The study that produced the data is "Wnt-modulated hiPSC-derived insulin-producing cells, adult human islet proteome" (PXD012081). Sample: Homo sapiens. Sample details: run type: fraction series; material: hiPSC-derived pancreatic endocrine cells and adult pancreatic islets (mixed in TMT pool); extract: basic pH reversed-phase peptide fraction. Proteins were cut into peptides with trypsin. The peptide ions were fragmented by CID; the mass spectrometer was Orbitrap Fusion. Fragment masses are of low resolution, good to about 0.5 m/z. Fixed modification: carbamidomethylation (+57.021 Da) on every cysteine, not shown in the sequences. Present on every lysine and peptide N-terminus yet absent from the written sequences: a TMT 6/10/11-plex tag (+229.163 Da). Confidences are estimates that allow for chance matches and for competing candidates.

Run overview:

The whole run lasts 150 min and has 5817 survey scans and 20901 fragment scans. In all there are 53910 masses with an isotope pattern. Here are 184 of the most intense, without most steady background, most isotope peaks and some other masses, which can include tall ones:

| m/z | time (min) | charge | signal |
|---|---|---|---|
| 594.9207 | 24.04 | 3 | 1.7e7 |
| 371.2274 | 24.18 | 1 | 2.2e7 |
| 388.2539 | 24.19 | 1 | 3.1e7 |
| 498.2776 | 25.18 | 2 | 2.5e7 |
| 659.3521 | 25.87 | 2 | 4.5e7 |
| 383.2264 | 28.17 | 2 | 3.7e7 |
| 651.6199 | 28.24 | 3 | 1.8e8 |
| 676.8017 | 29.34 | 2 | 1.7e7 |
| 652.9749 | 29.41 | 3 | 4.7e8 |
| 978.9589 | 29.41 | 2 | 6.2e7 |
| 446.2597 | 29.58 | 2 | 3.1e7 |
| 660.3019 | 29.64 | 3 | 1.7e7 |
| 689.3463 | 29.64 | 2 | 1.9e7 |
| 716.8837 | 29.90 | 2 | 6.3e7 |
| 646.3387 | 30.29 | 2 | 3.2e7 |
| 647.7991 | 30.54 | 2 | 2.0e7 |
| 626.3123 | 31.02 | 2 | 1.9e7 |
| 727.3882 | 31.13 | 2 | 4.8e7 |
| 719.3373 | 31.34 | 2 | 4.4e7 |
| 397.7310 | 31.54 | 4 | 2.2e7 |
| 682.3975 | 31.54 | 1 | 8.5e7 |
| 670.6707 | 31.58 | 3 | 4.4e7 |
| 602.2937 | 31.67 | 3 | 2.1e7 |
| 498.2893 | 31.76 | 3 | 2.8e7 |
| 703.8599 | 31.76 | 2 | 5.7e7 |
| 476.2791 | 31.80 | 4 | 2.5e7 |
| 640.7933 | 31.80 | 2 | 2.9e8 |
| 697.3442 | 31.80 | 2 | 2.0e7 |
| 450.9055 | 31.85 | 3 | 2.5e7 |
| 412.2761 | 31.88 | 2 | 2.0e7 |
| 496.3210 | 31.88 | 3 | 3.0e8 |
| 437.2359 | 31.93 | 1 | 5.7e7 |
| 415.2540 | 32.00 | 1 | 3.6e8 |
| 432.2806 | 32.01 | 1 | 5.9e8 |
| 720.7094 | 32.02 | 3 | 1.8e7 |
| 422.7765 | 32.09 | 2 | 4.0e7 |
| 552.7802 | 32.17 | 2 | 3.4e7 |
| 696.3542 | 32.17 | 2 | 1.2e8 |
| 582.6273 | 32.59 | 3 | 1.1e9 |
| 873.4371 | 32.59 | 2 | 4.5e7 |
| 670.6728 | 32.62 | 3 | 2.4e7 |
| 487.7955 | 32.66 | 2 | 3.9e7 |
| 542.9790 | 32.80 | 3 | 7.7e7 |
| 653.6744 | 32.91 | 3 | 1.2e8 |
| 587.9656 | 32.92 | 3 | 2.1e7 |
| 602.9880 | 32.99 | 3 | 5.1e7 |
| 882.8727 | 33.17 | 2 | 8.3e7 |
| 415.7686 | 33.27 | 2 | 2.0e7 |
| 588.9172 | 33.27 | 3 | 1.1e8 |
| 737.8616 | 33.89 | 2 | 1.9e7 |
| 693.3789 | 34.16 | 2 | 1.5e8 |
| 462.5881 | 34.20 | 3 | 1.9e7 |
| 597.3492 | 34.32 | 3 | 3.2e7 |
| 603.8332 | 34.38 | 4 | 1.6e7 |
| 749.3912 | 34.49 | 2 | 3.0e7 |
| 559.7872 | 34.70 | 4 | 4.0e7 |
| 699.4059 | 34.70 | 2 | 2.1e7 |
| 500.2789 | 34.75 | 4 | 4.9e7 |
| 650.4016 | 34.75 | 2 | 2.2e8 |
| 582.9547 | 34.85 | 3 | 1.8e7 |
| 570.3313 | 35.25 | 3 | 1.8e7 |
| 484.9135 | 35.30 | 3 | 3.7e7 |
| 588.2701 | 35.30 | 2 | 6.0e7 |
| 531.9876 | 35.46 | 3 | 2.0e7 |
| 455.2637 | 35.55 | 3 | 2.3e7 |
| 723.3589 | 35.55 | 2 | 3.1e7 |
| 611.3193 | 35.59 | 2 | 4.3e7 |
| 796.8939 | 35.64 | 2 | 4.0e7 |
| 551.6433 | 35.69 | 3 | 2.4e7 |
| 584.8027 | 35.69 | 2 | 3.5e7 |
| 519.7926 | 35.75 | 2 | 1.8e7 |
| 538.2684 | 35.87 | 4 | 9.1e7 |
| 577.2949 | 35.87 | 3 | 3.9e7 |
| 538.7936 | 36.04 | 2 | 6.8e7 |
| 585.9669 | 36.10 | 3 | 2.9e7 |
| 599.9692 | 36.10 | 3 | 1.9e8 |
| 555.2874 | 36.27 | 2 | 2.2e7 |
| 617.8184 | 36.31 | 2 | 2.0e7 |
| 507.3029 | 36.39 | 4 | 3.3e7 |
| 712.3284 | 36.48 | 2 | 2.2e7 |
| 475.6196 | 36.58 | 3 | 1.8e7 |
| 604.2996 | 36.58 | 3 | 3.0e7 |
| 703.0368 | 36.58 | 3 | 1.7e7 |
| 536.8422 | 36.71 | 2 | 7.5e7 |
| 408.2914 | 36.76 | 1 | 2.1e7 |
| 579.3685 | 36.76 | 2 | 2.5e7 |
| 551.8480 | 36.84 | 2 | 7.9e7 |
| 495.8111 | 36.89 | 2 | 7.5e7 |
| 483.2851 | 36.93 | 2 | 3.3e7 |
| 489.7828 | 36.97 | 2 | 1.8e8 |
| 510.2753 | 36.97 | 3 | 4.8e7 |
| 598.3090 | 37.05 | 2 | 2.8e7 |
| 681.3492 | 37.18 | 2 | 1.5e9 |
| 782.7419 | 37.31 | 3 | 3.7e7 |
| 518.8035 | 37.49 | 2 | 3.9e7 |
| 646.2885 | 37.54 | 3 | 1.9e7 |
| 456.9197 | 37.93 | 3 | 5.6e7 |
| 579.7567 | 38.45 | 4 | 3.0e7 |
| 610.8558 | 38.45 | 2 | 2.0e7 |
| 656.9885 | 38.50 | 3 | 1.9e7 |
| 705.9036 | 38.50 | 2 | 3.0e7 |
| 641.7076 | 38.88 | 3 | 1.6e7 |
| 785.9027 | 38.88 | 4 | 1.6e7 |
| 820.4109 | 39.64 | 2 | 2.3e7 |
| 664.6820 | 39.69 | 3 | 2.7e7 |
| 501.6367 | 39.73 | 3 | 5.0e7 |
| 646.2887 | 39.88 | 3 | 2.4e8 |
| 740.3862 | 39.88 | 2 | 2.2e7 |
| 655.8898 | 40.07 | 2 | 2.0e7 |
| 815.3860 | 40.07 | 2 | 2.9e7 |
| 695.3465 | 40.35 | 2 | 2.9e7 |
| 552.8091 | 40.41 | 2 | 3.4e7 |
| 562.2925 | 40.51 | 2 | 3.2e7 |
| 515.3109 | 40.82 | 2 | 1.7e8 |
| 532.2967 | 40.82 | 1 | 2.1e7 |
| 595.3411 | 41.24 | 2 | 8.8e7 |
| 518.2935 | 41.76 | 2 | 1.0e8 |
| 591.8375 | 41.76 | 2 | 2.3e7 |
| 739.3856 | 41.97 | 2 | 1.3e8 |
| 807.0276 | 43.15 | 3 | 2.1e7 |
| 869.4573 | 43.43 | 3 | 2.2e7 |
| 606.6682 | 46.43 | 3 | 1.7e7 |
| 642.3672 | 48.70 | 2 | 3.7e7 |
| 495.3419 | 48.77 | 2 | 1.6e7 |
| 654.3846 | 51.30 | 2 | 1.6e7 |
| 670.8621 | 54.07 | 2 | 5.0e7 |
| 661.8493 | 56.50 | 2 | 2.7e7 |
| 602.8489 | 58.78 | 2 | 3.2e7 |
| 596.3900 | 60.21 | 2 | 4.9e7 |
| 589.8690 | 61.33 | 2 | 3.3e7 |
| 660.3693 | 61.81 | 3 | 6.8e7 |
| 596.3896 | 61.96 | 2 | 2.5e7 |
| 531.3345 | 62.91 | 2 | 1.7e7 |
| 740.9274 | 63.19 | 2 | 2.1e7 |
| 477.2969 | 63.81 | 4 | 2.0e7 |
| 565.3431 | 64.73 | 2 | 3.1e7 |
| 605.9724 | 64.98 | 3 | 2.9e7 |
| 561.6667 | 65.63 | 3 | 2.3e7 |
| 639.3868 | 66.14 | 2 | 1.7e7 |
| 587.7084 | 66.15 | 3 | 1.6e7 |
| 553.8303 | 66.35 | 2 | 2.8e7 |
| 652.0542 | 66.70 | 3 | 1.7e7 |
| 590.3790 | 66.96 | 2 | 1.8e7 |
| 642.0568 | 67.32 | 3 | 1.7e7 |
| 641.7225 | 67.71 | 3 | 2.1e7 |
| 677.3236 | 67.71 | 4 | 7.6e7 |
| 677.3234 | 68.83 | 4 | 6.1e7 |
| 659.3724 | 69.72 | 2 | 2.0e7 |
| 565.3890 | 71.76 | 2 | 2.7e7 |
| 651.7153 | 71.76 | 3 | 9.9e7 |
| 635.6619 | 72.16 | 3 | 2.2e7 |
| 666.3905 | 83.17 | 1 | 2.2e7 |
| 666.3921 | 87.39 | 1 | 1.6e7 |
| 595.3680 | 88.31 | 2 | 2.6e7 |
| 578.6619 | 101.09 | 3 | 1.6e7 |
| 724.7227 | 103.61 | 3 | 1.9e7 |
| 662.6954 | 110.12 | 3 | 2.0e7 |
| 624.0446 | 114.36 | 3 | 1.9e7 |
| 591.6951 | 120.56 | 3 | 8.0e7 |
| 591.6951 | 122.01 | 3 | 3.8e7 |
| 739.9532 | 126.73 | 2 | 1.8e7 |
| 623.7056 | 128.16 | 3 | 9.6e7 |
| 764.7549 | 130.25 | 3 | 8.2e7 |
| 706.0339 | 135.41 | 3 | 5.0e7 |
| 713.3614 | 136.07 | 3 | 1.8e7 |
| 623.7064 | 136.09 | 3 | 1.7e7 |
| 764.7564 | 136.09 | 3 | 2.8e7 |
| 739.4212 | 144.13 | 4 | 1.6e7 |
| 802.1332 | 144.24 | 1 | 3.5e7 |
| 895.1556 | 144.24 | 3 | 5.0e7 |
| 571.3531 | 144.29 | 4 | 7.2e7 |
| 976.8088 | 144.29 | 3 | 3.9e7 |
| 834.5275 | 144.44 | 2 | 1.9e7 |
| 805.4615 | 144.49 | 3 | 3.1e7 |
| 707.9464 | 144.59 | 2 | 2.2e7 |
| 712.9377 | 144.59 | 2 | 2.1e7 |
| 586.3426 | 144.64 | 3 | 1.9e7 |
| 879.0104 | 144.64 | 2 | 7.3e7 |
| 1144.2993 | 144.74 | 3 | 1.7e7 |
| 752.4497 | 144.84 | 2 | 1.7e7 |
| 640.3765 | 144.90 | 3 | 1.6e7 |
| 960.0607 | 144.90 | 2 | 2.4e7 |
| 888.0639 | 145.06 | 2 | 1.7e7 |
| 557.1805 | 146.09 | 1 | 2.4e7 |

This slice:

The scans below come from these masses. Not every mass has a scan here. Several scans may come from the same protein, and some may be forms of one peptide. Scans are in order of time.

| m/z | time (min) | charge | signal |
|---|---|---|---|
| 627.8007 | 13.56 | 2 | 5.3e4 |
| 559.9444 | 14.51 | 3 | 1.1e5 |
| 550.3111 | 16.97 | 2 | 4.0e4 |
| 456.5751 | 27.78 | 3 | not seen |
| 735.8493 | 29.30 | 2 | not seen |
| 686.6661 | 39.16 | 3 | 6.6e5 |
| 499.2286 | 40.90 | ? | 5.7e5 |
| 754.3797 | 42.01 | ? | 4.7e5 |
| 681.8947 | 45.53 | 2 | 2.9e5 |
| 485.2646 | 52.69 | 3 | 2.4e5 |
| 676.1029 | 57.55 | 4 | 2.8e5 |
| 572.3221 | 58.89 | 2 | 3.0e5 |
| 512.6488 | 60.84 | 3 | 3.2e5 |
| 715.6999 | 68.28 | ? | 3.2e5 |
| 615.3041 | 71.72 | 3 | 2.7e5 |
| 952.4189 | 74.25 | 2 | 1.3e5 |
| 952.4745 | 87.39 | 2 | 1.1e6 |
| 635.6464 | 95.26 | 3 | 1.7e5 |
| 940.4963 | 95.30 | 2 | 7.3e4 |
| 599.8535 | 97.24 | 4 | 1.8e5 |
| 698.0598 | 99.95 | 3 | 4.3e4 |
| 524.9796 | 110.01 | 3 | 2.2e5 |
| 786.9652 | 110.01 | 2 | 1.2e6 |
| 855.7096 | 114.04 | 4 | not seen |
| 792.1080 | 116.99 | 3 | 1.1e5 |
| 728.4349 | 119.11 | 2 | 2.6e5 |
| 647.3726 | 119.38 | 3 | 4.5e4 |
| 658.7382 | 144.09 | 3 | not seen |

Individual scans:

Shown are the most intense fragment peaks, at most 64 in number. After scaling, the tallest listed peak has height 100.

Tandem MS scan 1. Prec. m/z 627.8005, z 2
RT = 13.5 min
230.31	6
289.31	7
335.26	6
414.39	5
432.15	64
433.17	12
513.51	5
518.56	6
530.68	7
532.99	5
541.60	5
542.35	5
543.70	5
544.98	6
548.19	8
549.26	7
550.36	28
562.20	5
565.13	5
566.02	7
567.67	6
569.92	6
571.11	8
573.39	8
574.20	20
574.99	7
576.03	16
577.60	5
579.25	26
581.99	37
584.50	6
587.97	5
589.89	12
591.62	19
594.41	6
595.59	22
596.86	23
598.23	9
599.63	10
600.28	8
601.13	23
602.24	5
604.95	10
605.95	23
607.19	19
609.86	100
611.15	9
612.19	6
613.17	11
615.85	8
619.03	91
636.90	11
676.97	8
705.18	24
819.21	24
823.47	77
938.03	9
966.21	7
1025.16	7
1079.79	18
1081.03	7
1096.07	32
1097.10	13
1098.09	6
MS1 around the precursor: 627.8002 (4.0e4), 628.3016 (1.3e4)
Matches:
#1 SDGSENFNR: 99%
Source protein: Fibrinogen-like protein 1 (FGL1, Q08830)
Fragment assignments: 432.15 b2 | 433.17 b2 isotope | 548.19 a4 | 550.36 y4 | 576.03 b4 | 619.03 precursor-H2O^2+ | 705.18 b5 | 819.21 b6 | 823.47 y7 | 966.21 b7

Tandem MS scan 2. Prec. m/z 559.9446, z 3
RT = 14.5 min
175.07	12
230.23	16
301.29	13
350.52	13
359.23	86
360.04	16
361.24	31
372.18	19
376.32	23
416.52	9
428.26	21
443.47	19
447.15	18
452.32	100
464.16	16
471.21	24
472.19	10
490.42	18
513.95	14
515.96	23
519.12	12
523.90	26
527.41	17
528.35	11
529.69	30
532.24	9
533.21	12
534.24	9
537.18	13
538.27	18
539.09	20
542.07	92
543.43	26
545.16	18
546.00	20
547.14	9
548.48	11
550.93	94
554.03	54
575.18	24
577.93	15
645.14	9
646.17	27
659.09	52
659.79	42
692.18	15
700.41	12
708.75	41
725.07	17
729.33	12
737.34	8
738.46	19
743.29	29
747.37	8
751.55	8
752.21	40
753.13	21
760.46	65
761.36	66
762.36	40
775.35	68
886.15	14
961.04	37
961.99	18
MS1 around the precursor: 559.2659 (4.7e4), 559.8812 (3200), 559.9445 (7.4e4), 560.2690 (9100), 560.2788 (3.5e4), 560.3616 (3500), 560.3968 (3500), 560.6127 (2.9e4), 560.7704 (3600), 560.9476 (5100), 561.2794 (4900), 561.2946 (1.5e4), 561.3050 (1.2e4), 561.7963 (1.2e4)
Matches:
#1 GCQAEADRAEVSR: 99%
Source protein: RRP12-like protein (RRP12, Q5JTH9)
Fragment assignments: 175.07 y1 | 359.23 y6^2+ | 361.24 y3 | 416.52 y7^2+ | 447.15 b2 | 452.32 y8^2+ | 554.03 precursor-H2O^3+ | 575.18 b3 | 646.17 b4 | 659.09 b10^2+ | 708.75 b11^2+ | 747.37 a5 | 752.21 b12^2+ | 775.35 b5

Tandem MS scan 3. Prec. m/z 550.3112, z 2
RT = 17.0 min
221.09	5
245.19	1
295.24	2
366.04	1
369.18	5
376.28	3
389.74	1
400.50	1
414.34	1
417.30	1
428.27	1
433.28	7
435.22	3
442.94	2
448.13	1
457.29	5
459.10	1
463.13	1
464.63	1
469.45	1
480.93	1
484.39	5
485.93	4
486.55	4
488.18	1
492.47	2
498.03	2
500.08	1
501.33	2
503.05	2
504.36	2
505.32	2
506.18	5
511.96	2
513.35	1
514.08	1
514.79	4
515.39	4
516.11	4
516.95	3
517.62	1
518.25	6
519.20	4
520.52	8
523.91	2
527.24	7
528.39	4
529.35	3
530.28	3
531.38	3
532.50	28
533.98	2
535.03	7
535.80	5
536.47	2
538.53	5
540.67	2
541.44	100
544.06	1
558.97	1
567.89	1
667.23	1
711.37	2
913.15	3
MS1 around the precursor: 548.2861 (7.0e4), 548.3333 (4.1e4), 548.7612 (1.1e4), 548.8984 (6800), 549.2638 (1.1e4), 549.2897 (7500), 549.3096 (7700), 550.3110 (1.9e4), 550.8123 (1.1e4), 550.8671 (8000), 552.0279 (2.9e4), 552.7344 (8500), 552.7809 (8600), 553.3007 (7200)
Matches: no peptide assigned

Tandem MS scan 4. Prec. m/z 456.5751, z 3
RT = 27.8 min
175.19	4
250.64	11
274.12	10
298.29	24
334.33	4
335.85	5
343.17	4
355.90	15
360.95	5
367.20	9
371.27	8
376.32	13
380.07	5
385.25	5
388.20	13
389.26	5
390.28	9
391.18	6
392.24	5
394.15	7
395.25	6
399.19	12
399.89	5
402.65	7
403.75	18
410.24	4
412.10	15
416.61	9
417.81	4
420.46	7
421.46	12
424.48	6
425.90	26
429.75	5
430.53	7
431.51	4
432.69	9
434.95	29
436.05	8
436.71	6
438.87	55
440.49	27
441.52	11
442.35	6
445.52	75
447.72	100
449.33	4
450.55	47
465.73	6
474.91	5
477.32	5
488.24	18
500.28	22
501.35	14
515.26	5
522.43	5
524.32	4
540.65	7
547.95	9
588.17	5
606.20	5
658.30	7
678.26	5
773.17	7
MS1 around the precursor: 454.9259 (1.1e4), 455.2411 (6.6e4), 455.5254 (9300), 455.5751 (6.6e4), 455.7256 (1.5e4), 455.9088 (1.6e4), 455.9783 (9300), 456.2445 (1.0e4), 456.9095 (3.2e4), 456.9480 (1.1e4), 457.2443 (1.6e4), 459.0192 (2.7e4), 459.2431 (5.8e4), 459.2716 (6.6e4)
Matches:
#1 HIN[Deamidated]DSAPEVR: 95%
Source protein: Cytoskeleton-associated protein 5 (CKAP5, Q14008)
Fragment assignments: 175.19 y1 | 250.64 y4^2+ | 274.12 y2 | 298.29 b3^2+ | 355.90 b4^2+ | 367.20 b1 | 385.25 y3-H2O | 390.28 b5-H2O^2+ | 399.19 b5^2+ | 425.90 b6-H2O^2+ | 434.95 b6^2+ | 450.55 precursor-H2O^3+ | 500.28 y4 | 547.95 b8^2+ | 658.30 y6

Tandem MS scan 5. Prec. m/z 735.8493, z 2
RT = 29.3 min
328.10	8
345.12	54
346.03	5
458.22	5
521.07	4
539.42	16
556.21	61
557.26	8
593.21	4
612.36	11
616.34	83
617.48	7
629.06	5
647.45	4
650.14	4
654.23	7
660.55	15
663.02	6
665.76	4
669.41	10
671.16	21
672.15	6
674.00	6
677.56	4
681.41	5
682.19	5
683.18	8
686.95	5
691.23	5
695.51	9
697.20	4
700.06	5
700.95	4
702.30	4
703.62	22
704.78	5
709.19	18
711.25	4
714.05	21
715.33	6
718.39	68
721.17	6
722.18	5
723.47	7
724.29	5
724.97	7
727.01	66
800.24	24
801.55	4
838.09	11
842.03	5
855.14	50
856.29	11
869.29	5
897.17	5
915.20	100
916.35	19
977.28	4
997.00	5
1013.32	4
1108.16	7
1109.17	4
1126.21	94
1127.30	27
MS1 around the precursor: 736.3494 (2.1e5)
Matches:
#1 VEGTPSDPNPND: 80%
Source protein: Mannose-1-phosphate guanylyltransferase regulatory subunit alpha (GMPPA, Q96IJ6), if the peptide is right
Fragment assignments: 345.12 y3 | 458.22 b2 | 556.21 y5 | 557.26 y5 isotope | 616.34 b4 | 617.48 b4 isotope | 671.16 y6 | 672.15 y6 isotope | 727.01 precursor-H2O^2+ | 800.24 b6 | 838.09 y8-NH3 | 855.14 y8 | 856.29 y8 isotope | 915.20 b7 | 916.35 b7 isotope | 1013.32 y10 | 1126.21 b9 | 1127.30 b9 isotope

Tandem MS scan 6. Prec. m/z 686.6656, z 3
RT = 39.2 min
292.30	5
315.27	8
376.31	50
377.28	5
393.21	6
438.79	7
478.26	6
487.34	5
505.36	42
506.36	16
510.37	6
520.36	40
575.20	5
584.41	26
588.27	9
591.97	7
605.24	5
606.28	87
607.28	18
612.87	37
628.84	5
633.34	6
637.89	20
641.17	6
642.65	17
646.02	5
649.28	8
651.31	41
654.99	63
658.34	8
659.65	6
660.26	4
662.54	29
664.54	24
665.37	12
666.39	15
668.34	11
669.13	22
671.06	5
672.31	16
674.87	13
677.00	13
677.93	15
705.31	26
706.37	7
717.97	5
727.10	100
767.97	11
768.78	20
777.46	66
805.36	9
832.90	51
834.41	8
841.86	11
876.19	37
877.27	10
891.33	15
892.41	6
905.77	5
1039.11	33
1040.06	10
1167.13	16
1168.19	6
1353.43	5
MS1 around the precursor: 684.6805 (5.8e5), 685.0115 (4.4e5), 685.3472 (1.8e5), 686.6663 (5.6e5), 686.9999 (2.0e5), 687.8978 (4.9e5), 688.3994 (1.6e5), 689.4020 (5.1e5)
Matches:
#1 CNADDAYQGEVTEK: 99%
Source protein: Transmembrane protease serine 4 (TMPRSS4, Q9NRS4)
Fragment assignments: 376.31 y1 | 377.28 y1 isotope | 505.36 y2 | 506.36 y2 isotope | 510.37 y7^2+ | 520.36 b7^2+ | 584.41 b8^2+ | 588.27 y3-H2O | 591.97 y8^2+ | 606.28 y3 | 607.28 y3 isotope | 612.87 b9^2+ | 668.34 b10-H2O^2+ | 672.31 b4-H2O | 677.00 b10^2+ | 705.31 y4 | 706.37 y4 isotope | 727.10 b11^2+ | 777.46 b12^2+ | 805.36 b5 | 832.90 b13-H2O^2+ | 834.41 y5 | 841.86 b13^2+ | 876.19 b6 | 877.27 b6 isotope | 891.33 y6 | 892.41 y6 isotope | 1039.11 b7 | 1040.06 b7 isotope | 1167.13 b8 | 1168.19 b8 isotope | 1353.43 b10

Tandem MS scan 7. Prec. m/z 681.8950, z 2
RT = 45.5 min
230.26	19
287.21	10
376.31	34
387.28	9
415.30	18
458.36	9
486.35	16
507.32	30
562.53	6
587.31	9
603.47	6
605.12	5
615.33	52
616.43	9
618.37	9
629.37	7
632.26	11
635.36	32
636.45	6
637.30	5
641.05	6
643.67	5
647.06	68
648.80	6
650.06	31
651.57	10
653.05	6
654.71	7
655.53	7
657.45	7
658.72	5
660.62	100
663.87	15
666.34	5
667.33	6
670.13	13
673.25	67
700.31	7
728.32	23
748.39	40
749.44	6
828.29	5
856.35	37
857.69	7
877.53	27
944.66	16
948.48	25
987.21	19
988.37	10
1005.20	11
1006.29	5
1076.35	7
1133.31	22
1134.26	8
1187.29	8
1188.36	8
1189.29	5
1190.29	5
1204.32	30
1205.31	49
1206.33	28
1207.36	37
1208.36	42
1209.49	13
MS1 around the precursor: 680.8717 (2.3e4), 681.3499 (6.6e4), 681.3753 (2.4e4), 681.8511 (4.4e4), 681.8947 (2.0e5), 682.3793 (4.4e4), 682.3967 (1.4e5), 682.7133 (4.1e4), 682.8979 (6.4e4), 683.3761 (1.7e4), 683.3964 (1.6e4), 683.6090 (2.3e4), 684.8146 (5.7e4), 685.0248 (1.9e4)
Matches:
#1 GQAELQMK: 99%
Source protein: Nesprin-2 (SYNE2, Q8WXH0)
Fragment assignments: 287.21 b1 | 376.31 y1 | 387.28 a2 | 415.30 b2 | 458.36 a3 | 486.35 b3 | 507.32 y2 | 587.31 a4 | 615.33 b4 | 616.43 b4 isotope | 618.37 y3-NH3 | 635.36 y3 | 636.45 y3 isotope | 673.25 precursor-H2O^2+ | 728.32 b5 | 748.39 y4 | 749.44 y4 isotope | 856.35 b6 | 877.53 y5 | 948.48 y6

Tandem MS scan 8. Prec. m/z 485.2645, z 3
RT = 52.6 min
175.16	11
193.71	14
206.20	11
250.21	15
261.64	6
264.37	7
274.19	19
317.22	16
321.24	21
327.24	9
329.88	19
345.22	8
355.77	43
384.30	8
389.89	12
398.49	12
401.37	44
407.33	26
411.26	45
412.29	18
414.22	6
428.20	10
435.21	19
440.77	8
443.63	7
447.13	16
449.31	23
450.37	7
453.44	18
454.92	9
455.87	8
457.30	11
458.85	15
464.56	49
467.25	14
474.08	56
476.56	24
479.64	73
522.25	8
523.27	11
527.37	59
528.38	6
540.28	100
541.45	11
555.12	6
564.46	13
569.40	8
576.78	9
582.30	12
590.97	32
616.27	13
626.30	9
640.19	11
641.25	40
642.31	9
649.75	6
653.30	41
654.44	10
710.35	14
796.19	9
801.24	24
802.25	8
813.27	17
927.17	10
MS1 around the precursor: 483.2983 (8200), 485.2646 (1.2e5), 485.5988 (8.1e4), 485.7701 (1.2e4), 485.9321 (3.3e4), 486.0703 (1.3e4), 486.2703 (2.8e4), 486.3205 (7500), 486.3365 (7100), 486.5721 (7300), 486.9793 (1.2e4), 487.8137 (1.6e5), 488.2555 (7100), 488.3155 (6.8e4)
Matches:
#1 SPINCLEHVR: 99%
Source protein: Membralin (TMEM259, Q4ZIN3)
Fragment assignments: 175.16 y1 | 206.20 y3^2+ | 274.19 y2 | 317.22 b1 | 327.24 y5^2+ | 401.37 b5^2+ | 407.33 y6^2+ | 411.26 y3 | 414.22 b2 | 464.56 y7^2+ | 479.64 precursor-H2O^3+ | 522.25 b7^2+ or y4-H2O | 523.27 y4-NH3 | 527.37 b3 | 528.38 b3 isotope | 540.28 y4 | 541.45 y4 isotope | 569.40 y9^2+ | 590.97 b8^2+ | 641.25 b4 | 642.31 b4 isotope | 653.30 y5 | 654.44 y5 isotope

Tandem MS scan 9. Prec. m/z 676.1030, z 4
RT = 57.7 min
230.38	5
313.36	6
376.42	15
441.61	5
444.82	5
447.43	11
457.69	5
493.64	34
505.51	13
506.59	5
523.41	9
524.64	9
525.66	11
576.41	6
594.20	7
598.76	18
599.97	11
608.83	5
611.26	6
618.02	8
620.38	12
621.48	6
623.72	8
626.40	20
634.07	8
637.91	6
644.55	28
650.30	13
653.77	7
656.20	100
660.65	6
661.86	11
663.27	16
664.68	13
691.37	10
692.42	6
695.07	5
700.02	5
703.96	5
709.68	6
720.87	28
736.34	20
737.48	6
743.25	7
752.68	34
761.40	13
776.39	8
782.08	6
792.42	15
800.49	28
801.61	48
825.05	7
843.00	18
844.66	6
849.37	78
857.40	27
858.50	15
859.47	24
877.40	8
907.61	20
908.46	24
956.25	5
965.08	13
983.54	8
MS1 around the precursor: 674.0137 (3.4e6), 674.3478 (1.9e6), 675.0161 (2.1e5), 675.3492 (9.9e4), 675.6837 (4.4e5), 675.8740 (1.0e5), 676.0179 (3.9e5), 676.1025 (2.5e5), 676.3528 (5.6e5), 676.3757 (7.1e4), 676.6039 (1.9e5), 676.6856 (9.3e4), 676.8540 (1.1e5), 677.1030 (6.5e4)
Matches:
#1 LLREEDNKYCADCEAK: 95%
Source protein: Stromal membrane-associated protein 1 (SMAP1, Q8IYB5)
Fragment assignments: 376.42 y1 | 447.43 y2 | 493.64 b6^2+ | 576.41 y3 | 656.20 b12^3+ | 736.34 y4 | 737.48 y4 isotope | 752.68 b14^3+ | 801.61 b9-H2O^2+ or y9^2+ | 907.61 y11-H2O^2+ | 983.54 b12^2+

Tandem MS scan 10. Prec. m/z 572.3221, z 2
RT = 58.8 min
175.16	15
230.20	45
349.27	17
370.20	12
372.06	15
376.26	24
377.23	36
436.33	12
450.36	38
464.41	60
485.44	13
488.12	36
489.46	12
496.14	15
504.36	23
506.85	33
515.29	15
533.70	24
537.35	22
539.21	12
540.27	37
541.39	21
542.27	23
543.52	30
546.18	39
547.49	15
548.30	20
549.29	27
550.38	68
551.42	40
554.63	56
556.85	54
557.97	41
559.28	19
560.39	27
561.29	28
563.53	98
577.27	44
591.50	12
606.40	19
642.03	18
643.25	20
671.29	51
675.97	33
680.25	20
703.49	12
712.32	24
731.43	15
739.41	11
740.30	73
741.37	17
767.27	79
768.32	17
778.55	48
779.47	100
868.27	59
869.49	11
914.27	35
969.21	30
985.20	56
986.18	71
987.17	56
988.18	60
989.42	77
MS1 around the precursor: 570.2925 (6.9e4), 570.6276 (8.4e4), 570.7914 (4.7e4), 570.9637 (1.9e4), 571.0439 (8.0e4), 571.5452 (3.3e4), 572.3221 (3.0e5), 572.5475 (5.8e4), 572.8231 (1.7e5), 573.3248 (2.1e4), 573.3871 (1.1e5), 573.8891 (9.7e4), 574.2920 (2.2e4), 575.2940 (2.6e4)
Matches:
#1 FSLYQTR: 99%
Source protein: Nesprin-2 (SYNE2, Q8WXH0)
Fragment assignments: 175.16 y1 | 349.27 a1 | 377.23 b1 | 436.33 a2 | 464.41 b2 | 549.29 a3 | 559.28 b3-H2O | 563.53 precursor-H2O^2+ | 577.27 b3 | 680.25 y5 | 740.30 b4 | 741.37 b4 isotope | 767.27 y6 | 768.32 y6 isotope | 868.27 b5

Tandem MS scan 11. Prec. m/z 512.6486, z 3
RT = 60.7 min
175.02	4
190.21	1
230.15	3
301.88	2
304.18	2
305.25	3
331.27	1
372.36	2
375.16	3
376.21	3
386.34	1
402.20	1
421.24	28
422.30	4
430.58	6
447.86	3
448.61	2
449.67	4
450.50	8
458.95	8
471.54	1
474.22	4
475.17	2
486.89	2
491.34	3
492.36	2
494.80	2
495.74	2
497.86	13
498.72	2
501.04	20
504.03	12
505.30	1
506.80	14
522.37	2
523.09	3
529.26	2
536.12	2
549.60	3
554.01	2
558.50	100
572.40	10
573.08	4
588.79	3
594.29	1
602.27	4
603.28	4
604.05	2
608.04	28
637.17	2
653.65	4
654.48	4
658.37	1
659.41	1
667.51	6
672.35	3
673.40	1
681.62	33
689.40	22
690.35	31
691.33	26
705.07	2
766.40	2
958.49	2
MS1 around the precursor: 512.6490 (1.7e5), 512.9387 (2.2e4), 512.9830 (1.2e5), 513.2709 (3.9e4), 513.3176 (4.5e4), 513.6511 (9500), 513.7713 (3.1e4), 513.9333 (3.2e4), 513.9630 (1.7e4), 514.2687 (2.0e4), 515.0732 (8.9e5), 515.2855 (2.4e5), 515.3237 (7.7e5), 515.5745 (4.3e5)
Matches:
#1 TVVNKDVFR: 99%
Source protein: Large ribosomal subunit protein eL27 (RPL27, P61353)
Fragment assignments: 175.02 y1 | 421.24 y3 | 422.30 y3 isotope | 501.04 b5^2+ | 504.03 y6^2+ | 506.80 precursor-H2O^3+ | 536.12 y4 | 554.01 y7^2+ | 558.50 b6^2+ | 603.28 y8^2+ | 608.04 b7^2+ | 681.62 b8^2+

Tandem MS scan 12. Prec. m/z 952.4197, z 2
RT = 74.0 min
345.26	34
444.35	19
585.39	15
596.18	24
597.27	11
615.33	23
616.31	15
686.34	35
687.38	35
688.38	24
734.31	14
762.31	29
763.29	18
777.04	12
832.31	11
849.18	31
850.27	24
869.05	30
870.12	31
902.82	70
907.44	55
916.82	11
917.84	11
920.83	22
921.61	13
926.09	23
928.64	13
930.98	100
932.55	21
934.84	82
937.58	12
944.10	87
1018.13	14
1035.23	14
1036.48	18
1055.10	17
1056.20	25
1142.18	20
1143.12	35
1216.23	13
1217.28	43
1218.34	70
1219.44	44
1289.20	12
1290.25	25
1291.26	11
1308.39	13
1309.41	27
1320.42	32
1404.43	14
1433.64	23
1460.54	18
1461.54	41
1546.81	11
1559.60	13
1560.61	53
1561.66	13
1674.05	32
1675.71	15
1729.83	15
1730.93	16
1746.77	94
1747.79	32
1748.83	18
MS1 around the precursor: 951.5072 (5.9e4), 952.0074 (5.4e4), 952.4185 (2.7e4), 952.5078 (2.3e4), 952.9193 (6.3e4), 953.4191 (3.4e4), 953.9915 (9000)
Matches:
#1 DVGNFSWGSECCTR: 99%
Source protein: Small ribosomal subunit protein eS8 (RPS8, P62241)
Fragment assignments: 345.26 b1 | 444.35 b2 | 596.18 y4 | 615.33 b4 | 734.31 a5 | 762.31 b5 | 763.29 b5 isotope | 832.31 b6-NH3 | 849.18 b6 | 869.05 y7 | 944.10 precursor-NH3^2+ | 1035.23 b7 | 1055.10 y8 | 1142.18 y9 | 1289.20 y10 | 1308.39 b10 | 1460.54 y12 | 1559.60 y13

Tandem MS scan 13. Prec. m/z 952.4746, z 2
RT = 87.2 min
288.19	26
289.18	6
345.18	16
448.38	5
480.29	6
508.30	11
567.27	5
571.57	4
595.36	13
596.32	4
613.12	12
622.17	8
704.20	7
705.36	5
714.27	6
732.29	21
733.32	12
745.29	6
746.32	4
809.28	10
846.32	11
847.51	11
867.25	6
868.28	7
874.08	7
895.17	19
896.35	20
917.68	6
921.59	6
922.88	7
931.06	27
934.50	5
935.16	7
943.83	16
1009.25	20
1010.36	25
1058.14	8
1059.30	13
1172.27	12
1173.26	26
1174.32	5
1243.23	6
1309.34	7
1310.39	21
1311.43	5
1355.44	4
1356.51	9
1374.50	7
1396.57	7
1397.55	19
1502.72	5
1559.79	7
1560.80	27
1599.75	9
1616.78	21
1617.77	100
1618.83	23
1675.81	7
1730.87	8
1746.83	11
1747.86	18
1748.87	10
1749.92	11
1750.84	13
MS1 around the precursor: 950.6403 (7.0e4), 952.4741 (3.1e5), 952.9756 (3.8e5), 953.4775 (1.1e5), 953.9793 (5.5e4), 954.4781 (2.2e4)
Matches:
#1 DYSHYYTTIQDLR: 99%
Source protein: Keratin, type I cytoskeletal 19 (KRT19, P08727) (or a close relative)
Fragment assignments: 288.19 y2 | 345.18 b1 | 480.29 a2 | 508.30 b2 | 567.27 a3 | 595.36 b3 | 596.32 b3 isotope | 704.20 a4 | 714.27 b4-H2O | 732.29 b4 | 733.32 b4 isotope | 745.29 y6 | 846.32 y7 | 867.25 a5 | 895.17 b5 | 1009.25 y8 | 1172.27 y9 | 1355.44 b9-H2O | 1396.57 y11 | 1559.79 y12 | 1599.75 b11-NH3 | 1616.78 b11

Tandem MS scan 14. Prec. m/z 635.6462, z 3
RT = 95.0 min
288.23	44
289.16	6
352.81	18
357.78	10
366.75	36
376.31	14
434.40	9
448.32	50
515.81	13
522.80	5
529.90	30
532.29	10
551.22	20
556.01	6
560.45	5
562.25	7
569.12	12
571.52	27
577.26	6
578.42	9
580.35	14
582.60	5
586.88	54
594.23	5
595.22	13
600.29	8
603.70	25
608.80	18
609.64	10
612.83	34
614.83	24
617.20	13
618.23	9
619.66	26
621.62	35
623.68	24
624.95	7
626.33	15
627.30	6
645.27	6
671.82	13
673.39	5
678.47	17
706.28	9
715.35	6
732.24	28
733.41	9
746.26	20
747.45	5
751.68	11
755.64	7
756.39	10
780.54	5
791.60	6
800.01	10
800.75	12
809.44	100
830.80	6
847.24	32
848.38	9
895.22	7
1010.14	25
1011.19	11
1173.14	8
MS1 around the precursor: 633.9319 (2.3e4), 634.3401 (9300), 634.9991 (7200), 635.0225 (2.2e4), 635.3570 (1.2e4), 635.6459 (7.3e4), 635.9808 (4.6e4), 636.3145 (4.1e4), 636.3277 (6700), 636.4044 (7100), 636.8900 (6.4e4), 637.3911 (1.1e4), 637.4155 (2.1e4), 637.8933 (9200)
Compared with scan 13, the neutral mass is about 0.98 Da heavier. Shared peaks include scan 13's b3, b4, b5 and y2.
Matches:
#1 DYSHYYTTIQ[Deamidated]DLR: 98%
Source protein: Keratin, type I cytoskeletal 19 (KRT19, P08727) (or a close relative)
Fragment assignments: 288.23 y2 | 366.75 b4^2+ | 448.32 b5^2+ | 529.90 b6^2+ | 532.29 y4 | 577.26 b3-H2O | 580.35 b7^2+ | 586.88 y9^2+ | 595.22 b3 | 621.62 b8-H2O^2+ | 645.27 y5 | 678.47 b9-H2O^2+ | 732.24 b4 | 733.41 b4 isotope | 746.26 y6 | 747.45 y6 isotope | 751.68 b10^2+ | 809.44 b11^2+ | 847.24 y7 | 848.38 y7 isotope | 895.22 b5

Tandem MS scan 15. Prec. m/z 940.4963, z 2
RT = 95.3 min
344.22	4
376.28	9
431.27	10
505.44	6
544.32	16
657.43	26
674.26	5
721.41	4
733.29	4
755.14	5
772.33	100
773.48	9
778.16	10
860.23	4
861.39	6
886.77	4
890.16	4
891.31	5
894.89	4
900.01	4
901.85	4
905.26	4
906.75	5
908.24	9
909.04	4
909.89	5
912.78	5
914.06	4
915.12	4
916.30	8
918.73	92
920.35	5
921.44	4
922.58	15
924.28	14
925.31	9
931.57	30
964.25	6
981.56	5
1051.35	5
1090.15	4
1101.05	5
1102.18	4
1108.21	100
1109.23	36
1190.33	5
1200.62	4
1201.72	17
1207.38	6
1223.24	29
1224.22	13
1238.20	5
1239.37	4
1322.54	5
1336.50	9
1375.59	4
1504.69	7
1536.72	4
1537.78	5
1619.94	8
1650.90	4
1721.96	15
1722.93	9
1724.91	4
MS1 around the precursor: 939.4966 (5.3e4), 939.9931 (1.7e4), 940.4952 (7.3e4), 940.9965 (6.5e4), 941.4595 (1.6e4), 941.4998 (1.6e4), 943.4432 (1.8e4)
Matches:
#1 NSLLN[Deamidated]GSWGSEEK: 99%
Source protein: Galectin-4 (LGALS4, P56470)
Fragment assignments: 344.22 b1 | 376.28 y1 | 431.27 b2 | 505.44 y2 | 544.32 b3 | 657.43 b4 | 721.41 y4 | 755.14 b5-NH3 | 772.33 b5 | 773.48 b5 isotope | 778.16 y5 | 916.30 b7 | 931.57 precursor-H2O^2+ | 964.25 y6 | 1051.35 y7 | 1108.21 y8 | 1109.23 y8 isotope | 1223.24 y9 | 1224.22 y9 isotope | 1336.50 y10 | 1375.59 b11 | 1504.69 b12 | 1536.72 y12 | 1537.78 y12 isotope

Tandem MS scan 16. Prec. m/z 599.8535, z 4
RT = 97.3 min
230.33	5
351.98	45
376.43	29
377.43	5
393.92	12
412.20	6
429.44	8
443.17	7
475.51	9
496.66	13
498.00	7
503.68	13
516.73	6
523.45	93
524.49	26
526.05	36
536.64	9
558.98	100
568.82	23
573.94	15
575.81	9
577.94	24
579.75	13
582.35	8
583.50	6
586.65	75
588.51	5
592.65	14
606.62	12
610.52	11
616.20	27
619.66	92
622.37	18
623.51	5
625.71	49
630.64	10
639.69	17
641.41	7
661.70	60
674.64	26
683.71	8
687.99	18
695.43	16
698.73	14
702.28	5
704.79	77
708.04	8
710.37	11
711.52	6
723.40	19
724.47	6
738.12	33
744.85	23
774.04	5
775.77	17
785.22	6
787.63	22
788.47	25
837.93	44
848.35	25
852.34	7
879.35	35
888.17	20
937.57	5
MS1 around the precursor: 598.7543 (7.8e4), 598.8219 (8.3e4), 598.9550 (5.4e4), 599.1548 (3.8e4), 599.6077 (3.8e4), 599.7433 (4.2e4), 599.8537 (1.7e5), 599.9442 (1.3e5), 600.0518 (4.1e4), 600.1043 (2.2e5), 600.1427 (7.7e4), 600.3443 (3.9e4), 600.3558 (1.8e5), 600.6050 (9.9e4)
Matches:
#1 KDPDRGYGAGVVTVFK: 99%
Source protein: ADP-ribosylhydrolase ARH3 (ADPRS, Q9NX46)
Fragment assignments: 351.98 b2^2+ | 376.43 y1 | 377.43 y1 isotope | 523.45 y2 | 524.49 y2 isotope | 558.98 b12^3+ | 592.65 b13^3+ | 622.37 y3 | 623.51 y3 isotope | 625.71 b14^3+ | 710.37 b9^2+ | 723.40 y4 | 724.47 y4 isotope | 837.93 b12^2+ | 848.35 y14^2+ | 888.17 b13^2+ | 937.57 b14^2+

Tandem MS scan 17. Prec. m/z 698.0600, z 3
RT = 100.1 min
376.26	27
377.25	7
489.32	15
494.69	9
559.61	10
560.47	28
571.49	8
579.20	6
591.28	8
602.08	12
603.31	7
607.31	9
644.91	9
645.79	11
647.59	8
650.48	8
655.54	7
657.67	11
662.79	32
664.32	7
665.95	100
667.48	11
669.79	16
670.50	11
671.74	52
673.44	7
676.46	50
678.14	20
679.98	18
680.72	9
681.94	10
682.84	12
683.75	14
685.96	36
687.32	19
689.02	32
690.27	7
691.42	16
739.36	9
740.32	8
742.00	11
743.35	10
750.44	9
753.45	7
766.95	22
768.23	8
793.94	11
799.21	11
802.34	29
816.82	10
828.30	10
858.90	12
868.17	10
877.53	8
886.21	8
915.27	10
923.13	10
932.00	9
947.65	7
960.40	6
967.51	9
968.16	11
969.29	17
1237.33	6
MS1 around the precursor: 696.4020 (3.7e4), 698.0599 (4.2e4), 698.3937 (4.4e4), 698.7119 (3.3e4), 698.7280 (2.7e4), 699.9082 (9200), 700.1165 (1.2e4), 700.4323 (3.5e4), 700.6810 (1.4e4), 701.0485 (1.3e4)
Matches:
#1 NITQLSYQSHMALK: 99%
Source protein: Type II inositol 1,4,5-trisphosphate 5-phosphatase (INPP5B, P32019)
Fragment assignments: 376.26 y1 | 377.25 y1 isotope | 489.32 y2 | 560.47 y3 | 647.59 y9^2+ | 673.44 y4-H2O | 691.42 y4 | 766.95 b11^2+ | 768.23 y11^2+ | 802.34 b12^2+ | 858.90 b13^2+

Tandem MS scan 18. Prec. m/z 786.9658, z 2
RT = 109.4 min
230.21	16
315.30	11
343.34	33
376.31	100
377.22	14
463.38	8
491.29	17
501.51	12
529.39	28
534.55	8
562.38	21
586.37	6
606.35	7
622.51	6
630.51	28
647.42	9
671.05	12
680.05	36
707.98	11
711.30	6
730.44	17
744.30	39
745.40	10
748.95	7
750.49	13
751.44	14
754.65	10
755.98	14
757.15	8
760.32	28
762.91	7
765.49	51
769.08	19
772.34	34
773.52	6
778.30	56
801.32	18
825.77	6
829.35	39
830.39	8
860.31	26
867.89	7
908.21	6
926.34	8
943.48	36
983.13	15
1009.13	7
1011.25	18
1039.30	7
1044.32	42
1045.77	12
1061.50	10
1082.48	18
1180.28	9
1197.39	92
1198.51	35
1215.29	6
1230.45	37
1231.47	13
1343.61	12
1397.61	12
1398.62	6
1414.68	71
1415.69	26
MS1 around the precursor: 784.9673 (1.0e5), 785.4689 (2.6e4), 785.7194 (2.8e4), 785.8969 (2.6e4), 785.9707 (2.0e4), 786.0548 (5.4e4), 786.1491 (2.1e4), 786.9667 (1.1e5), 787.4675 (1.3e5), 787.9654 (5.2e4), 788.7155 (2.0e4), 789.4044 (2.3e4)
Matches:
#1 LWTNGPIADK: 90%
Source protein: Chymotrypsin-C (CTRC, Q99895)
Fragment assignments: 315.30 a1 | 343.34 b1 | 376.31 y1 | 377.22 y1 isotope | 463.38 y7-H2O^2+ | 491.29 y2 | 529.39 b2 | 562.38 y3 | 630.51 b3 | 744.30 b4 | 745.40 b4 isotope | 772.34 y5 | 773.52 y5 isotope | 778.30 precursor-H2O^2+ | 801.32 b5 | 829.35 y6 | 830.39 y6 isotope | 926.34 y7-NH3 | 943.48 y7 | 1011.25 b7 | 1044.32 y8 | 1082.48 b8 | 1197.39 b9 | 1198.51 b9 isotope | 1230.45 y9 | 1231.47 y9 isotope

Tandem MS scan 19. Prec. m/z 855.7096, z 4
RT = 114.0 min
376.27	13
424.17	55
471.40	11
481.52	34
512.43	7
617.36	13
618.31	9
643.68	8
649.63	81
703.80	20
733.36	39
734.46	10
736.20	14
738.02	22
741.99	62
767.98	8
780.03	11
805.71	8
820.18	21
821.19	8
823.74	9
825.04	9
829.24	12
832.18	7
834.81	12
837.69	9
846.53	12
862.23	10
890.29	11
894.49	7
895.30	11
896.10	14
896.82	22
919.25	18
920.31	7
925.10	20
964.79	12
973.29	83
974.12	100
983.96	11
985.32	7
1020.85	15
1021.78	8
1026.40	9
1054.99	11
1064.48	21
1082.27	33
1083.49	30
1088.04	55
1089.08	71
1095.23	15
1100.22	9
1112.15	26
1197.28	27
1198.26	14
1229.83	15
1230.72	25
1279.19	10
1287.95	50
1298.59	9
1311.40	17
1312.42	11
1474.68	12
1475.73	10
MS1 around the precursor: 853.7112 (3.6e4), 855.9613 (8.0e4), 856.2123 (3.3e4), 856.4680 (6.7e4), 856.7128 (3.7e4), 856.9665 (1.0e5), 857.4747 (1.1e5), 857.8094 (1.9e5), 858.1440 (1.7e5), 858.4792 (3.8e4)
Matches:
#1 IQFDEGYDNYPGQEKTDDLKK: 99%
Source protein: Small ribosomal subunit protein mS31 (MRPS31, Q92665)
Fragment assignments: 376.27 y1 | 424.17 y3^2+ | 481.52 y4^2+ | 649.63 y11^3+ | 703.80 y12^3+ | 733.36 y2 | 734.46 y2 isotope | 738.02 b10^2+ | 741.99 y13^3+ | 767.98 y7^2+ | 780.03 y14^3+ | 805.71 b12-H2O^2+ | 832.18 y8^2+ | 846.53 y3 | 862.23 b5 | 919.25 b6 | 920.31 b6 isotope | 925.10 y10^2+ | 973.29 y11^2+ | 983.96 y19^3+ | 1054.99 y12^2+ | 1082.27 b7 | 1112.15 y13^2+ | 1197.28 b8 | 1198.26 b8 isotope | 1229.83 b17^2+ | 1287.95 b18^2+ | 1311.40 b9 | 1312.42 b9 isotope | 1474.68 b10 | 1475.73 b10 isotope

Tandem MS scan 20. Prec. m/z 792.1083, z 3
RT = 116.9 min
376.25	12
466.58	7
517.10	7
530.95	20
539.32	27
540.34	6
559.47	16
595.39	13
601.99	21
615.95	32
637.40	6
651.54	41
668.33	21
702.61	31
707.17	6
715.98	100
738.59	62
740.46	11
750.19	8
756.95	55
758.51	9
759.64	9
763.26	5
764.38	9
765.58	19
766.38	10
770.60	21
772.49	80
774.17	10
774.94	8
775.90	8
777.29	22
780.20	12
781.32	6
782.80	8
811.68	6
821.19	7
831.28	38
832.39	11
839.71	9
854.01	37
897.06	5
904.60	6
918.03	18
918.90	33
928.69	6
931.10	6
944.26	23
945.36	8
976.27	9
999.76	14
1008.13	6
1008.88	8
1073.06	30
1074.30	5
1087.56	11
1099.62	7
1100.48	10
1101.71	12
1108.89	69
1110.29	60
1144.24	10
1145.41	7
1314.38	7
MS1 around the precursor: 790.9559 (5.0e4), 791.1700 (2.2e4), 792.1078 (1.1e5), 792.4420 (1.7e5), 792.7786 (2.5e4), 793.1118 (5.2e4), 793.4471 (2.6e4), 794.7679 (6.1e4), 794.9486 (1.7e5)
Matches:
#1 ENTKEGLAELYEYK: 99%
Source protein: Cytoskeleton-associated protein 5 (CKAP5, Q14008)
Fragment assignments: 376.25 y1 | 530.95 b5^2+ | 539.32 y2 | 540.34 y2 isotope | 559.47 b6^2+ | 615.95 b7^2+ | 651.54 b8^2+ | 668.33 y3 | 715.98 b9^2+ | 772.49 b10^2+ | 831.28 y4 | 832.39 y4 isotope | 854.01 b11^2+ | 918.90 b12^2+ | 944.26 y5 | 945.36 y5 isotope | 1008.88 y13^2+ | 1099.62 b6-H2O | 1100.48 b6-NH3

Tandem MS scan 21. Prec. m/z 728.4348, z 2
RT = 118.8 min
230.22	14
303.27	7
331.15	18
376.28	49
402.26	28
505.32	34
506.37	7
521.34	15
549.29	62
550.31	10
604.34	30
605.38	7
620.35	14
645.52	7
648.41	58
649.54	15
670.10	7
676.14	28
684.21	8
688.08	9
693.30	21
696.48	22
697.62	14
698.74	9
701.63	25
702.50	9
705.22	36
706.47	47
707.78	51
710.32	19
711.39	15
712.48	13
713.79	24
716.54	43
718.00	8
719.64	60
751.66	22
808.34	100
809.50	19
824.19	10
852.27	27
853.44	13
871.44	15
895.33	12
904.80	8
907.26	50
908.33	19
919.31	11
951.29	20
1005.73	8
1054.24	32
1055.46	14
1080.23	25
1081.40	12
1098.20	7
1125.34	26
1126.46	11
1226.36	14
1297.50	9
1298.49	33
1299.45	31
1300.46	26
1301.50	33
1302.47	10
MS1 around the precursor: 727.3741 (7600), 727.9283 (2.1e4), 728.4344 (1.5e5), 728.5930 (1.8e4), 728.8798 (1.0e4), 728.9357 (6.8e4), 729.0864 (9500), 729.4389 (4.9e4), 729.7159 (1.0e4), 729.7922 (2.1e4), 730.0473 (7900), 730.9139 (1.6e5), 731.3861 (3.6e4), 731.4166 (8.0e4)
Matches:
#1 TAFVGFVEK: 99%
Source protein: Transcription factor COE1 (EBF1, Q9UH73)
Fragment assignments: 303.27 a1 | 331.15 b1 | 376.28 y1 | 402.26 b2 | 505.32 y2 | 506.37 y2 isotope | 521.34 a3 | 549.29 b3 | 550.31 b3 isotope | 604.34 y3 | 605.38 y3 isotope | 648.41 b4 | 649.54 b4 isotope | 705.22 b5 | 719.64 precursor-H2O^2+ | 808.34 y5 | 809.50 y5 isotope | 852.27 b6 | 853.44 b6 isotope | 907.26 y6 | 908.33 y6 isotope | 951.29 b7 | 1054.24 y7 | 1125.34 y8 | 1126.46 y8 isotope

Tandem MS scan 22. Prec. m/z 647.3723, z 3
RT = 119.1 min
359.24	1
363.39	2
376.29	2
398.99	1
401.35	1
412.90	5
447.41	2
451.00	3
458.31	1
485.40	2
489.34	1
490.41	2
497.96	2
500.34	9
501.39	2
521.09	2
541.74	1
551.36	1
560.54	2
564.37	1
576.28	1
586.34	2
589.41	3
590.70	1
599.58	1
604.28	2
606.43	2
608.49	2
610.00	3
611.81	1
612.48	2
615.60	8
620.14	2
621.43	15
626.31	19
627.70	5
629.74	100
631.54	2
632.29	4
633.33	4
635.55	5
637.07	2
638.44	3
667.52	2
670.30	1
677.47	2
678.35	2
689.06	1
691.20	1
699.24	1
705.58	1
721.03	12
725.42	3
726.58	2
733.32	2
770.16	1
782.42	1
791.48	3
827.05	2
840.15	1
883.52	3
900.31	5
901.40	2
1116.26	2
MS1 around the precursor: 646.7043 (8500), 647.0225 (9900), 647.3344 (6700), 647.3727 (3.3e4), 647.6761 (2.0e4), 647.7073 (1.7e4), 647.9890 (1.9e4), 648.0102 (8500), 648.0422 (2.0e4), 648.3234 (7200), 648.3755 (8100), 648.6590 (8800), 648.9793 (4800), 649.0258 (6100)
Matches:
#1 KTIVTDVFQGSMR: 90%
Source protein: Ubiquitin carboxyl-terminal hydrolase 39 (USP39, Q53GS9)
Fragment assignments: 412.90 y7^2+ | 451.00 b4^2+ | 725.42 y6

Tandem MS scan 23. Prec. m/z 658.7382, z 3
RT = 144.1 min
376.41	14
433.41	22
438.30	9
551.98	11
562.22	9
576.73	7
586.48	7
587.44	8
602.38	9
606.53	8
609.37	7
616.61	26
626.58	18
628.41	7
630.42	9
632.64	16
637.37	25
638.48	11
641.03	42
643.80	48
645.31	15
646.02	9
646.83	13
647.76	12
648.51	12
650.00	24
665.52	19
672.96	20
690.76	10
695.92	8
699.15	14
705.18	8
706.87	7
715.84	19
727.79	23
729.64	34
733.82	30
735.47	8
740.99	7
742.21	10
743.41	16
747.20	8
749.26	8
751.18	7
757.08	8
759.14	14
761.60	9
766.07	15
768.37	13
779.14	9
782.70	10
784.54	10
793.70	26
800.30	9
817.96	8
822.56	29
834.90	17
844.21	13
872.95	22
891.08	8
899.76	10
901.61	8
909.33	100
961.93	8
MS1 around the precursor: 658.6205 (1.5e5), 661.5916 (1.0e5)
Matches:
#1 TLTAKEELLQTLR: 99%
Source protein: Cytoplasmic tRNA 2-thiolation protein 2 (CTU2, Q2VPK5)
Fragment assignments: 551.98 b6^2+ | 616.61 b4 or b7^2+ | 630.42 y5 | 715.84 y10^2+ | 729.64 b9^2+ | 766.07 y11^2+ | 793.70 b10^2+ | 844.21 b11^2+

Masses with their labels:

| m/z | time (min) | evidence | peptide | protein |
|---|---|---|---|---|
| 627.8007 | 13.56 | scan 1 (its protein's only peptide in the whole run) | SDGSENFNR | FGL1 (rests on one peptide) |
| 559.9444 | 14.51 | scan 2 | GCQAEADRAEVSR | RRP12 |
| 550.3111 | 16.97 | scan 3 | unknown | - |
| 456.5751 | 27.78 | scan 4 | HIN[Deamidated]DSAPEVR | CKAP5 |
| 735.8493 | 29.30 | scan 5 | VEGTPSDPNPND (uncertain) | GMPPA, if the peptide is right |
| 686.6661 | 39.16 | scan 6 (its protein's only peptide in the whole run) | CNADDAYQGEVTEK | TMPRSS4 (rests on one peptide) |
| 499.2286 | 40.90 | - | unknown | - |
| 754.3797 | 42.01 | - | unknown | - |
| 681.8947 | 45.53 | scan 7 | GQAELQMK | SYNE2 |
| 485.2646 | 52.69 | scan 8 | SPINCLEHVR | TMEM259 |
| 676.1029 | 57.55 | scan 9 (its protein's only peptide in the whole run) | LLREEDNKYCADCEAK | SMAP1 (rests on one peptide) |
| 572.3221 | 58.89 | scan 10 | FSLYQTR | SYNE2 |
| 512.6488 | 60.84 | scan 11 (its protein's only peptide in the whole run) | TVVNKDVFR | RPL27 (rests on one peptide) |
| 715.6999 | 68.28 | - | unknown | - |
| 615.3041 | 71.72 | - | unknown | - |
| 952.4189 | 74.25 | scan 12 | DVGNFSWGSECCTR | RPS8 |
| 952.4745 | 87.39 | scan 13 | DYSHYYTTIQDLR | KRT19 (or a close relative) |
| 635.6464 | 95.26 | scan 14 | DYSHYYTTIQ[Deamidated]DLR | KRT19 (or a close relative) |
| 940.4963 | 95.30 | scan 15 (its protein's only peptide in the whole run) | NSLLN[Deamidated]GSWGSEEK | LGALS4 (rests on one peptide) |
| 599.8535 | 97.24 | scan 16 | KDPDRGYGAGVVTVFK | ADPRS |
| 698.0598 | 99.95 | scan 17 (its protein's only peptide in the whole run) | NITQLSYQSHMALK | INPP5B (rests on one peptide) |
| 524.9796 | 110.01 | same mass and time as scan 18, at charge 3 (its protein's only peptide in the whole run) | LWTNGPIADK | CTRC (rests on one peptide) |
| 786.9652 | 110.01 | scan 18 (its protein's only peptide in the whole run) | LWTNGPIADK | CTRC (rests on one peptide) |
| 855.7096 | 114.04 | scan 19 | IQFDEGYDNYPGQEKTDDLKK | MRPS31 |
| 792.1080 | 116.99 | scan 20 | ENTKEGLAELYEYK | CKAP5 |
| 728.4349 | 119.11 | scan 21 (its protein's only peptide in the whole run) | TAFVGFVEK | EBF1 (rests on one peptide) |
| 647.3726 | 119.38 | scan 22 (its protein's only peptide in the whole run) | KTIVTDVFQGSMR | USP39 (rests on one peptide) |
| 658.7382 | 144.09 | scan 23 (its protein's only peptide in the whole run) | TLTAKEELLQTLR | CTU2 (rests on one peptide) |

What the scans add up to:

- Scans 4 and 20: 2 peptides of Cytoskeleton-associated protein 5 (CKAP5, Q14008). These scans cover residues 447-456 and 1844-1857 of its 2032 residues.
- Scans 7 and 10: 2 peptides of Nesprin-2 (SYNE2, Q8WXH0). These scans cover residues 2684-2691 and 5732-5738 of its 6885 residues.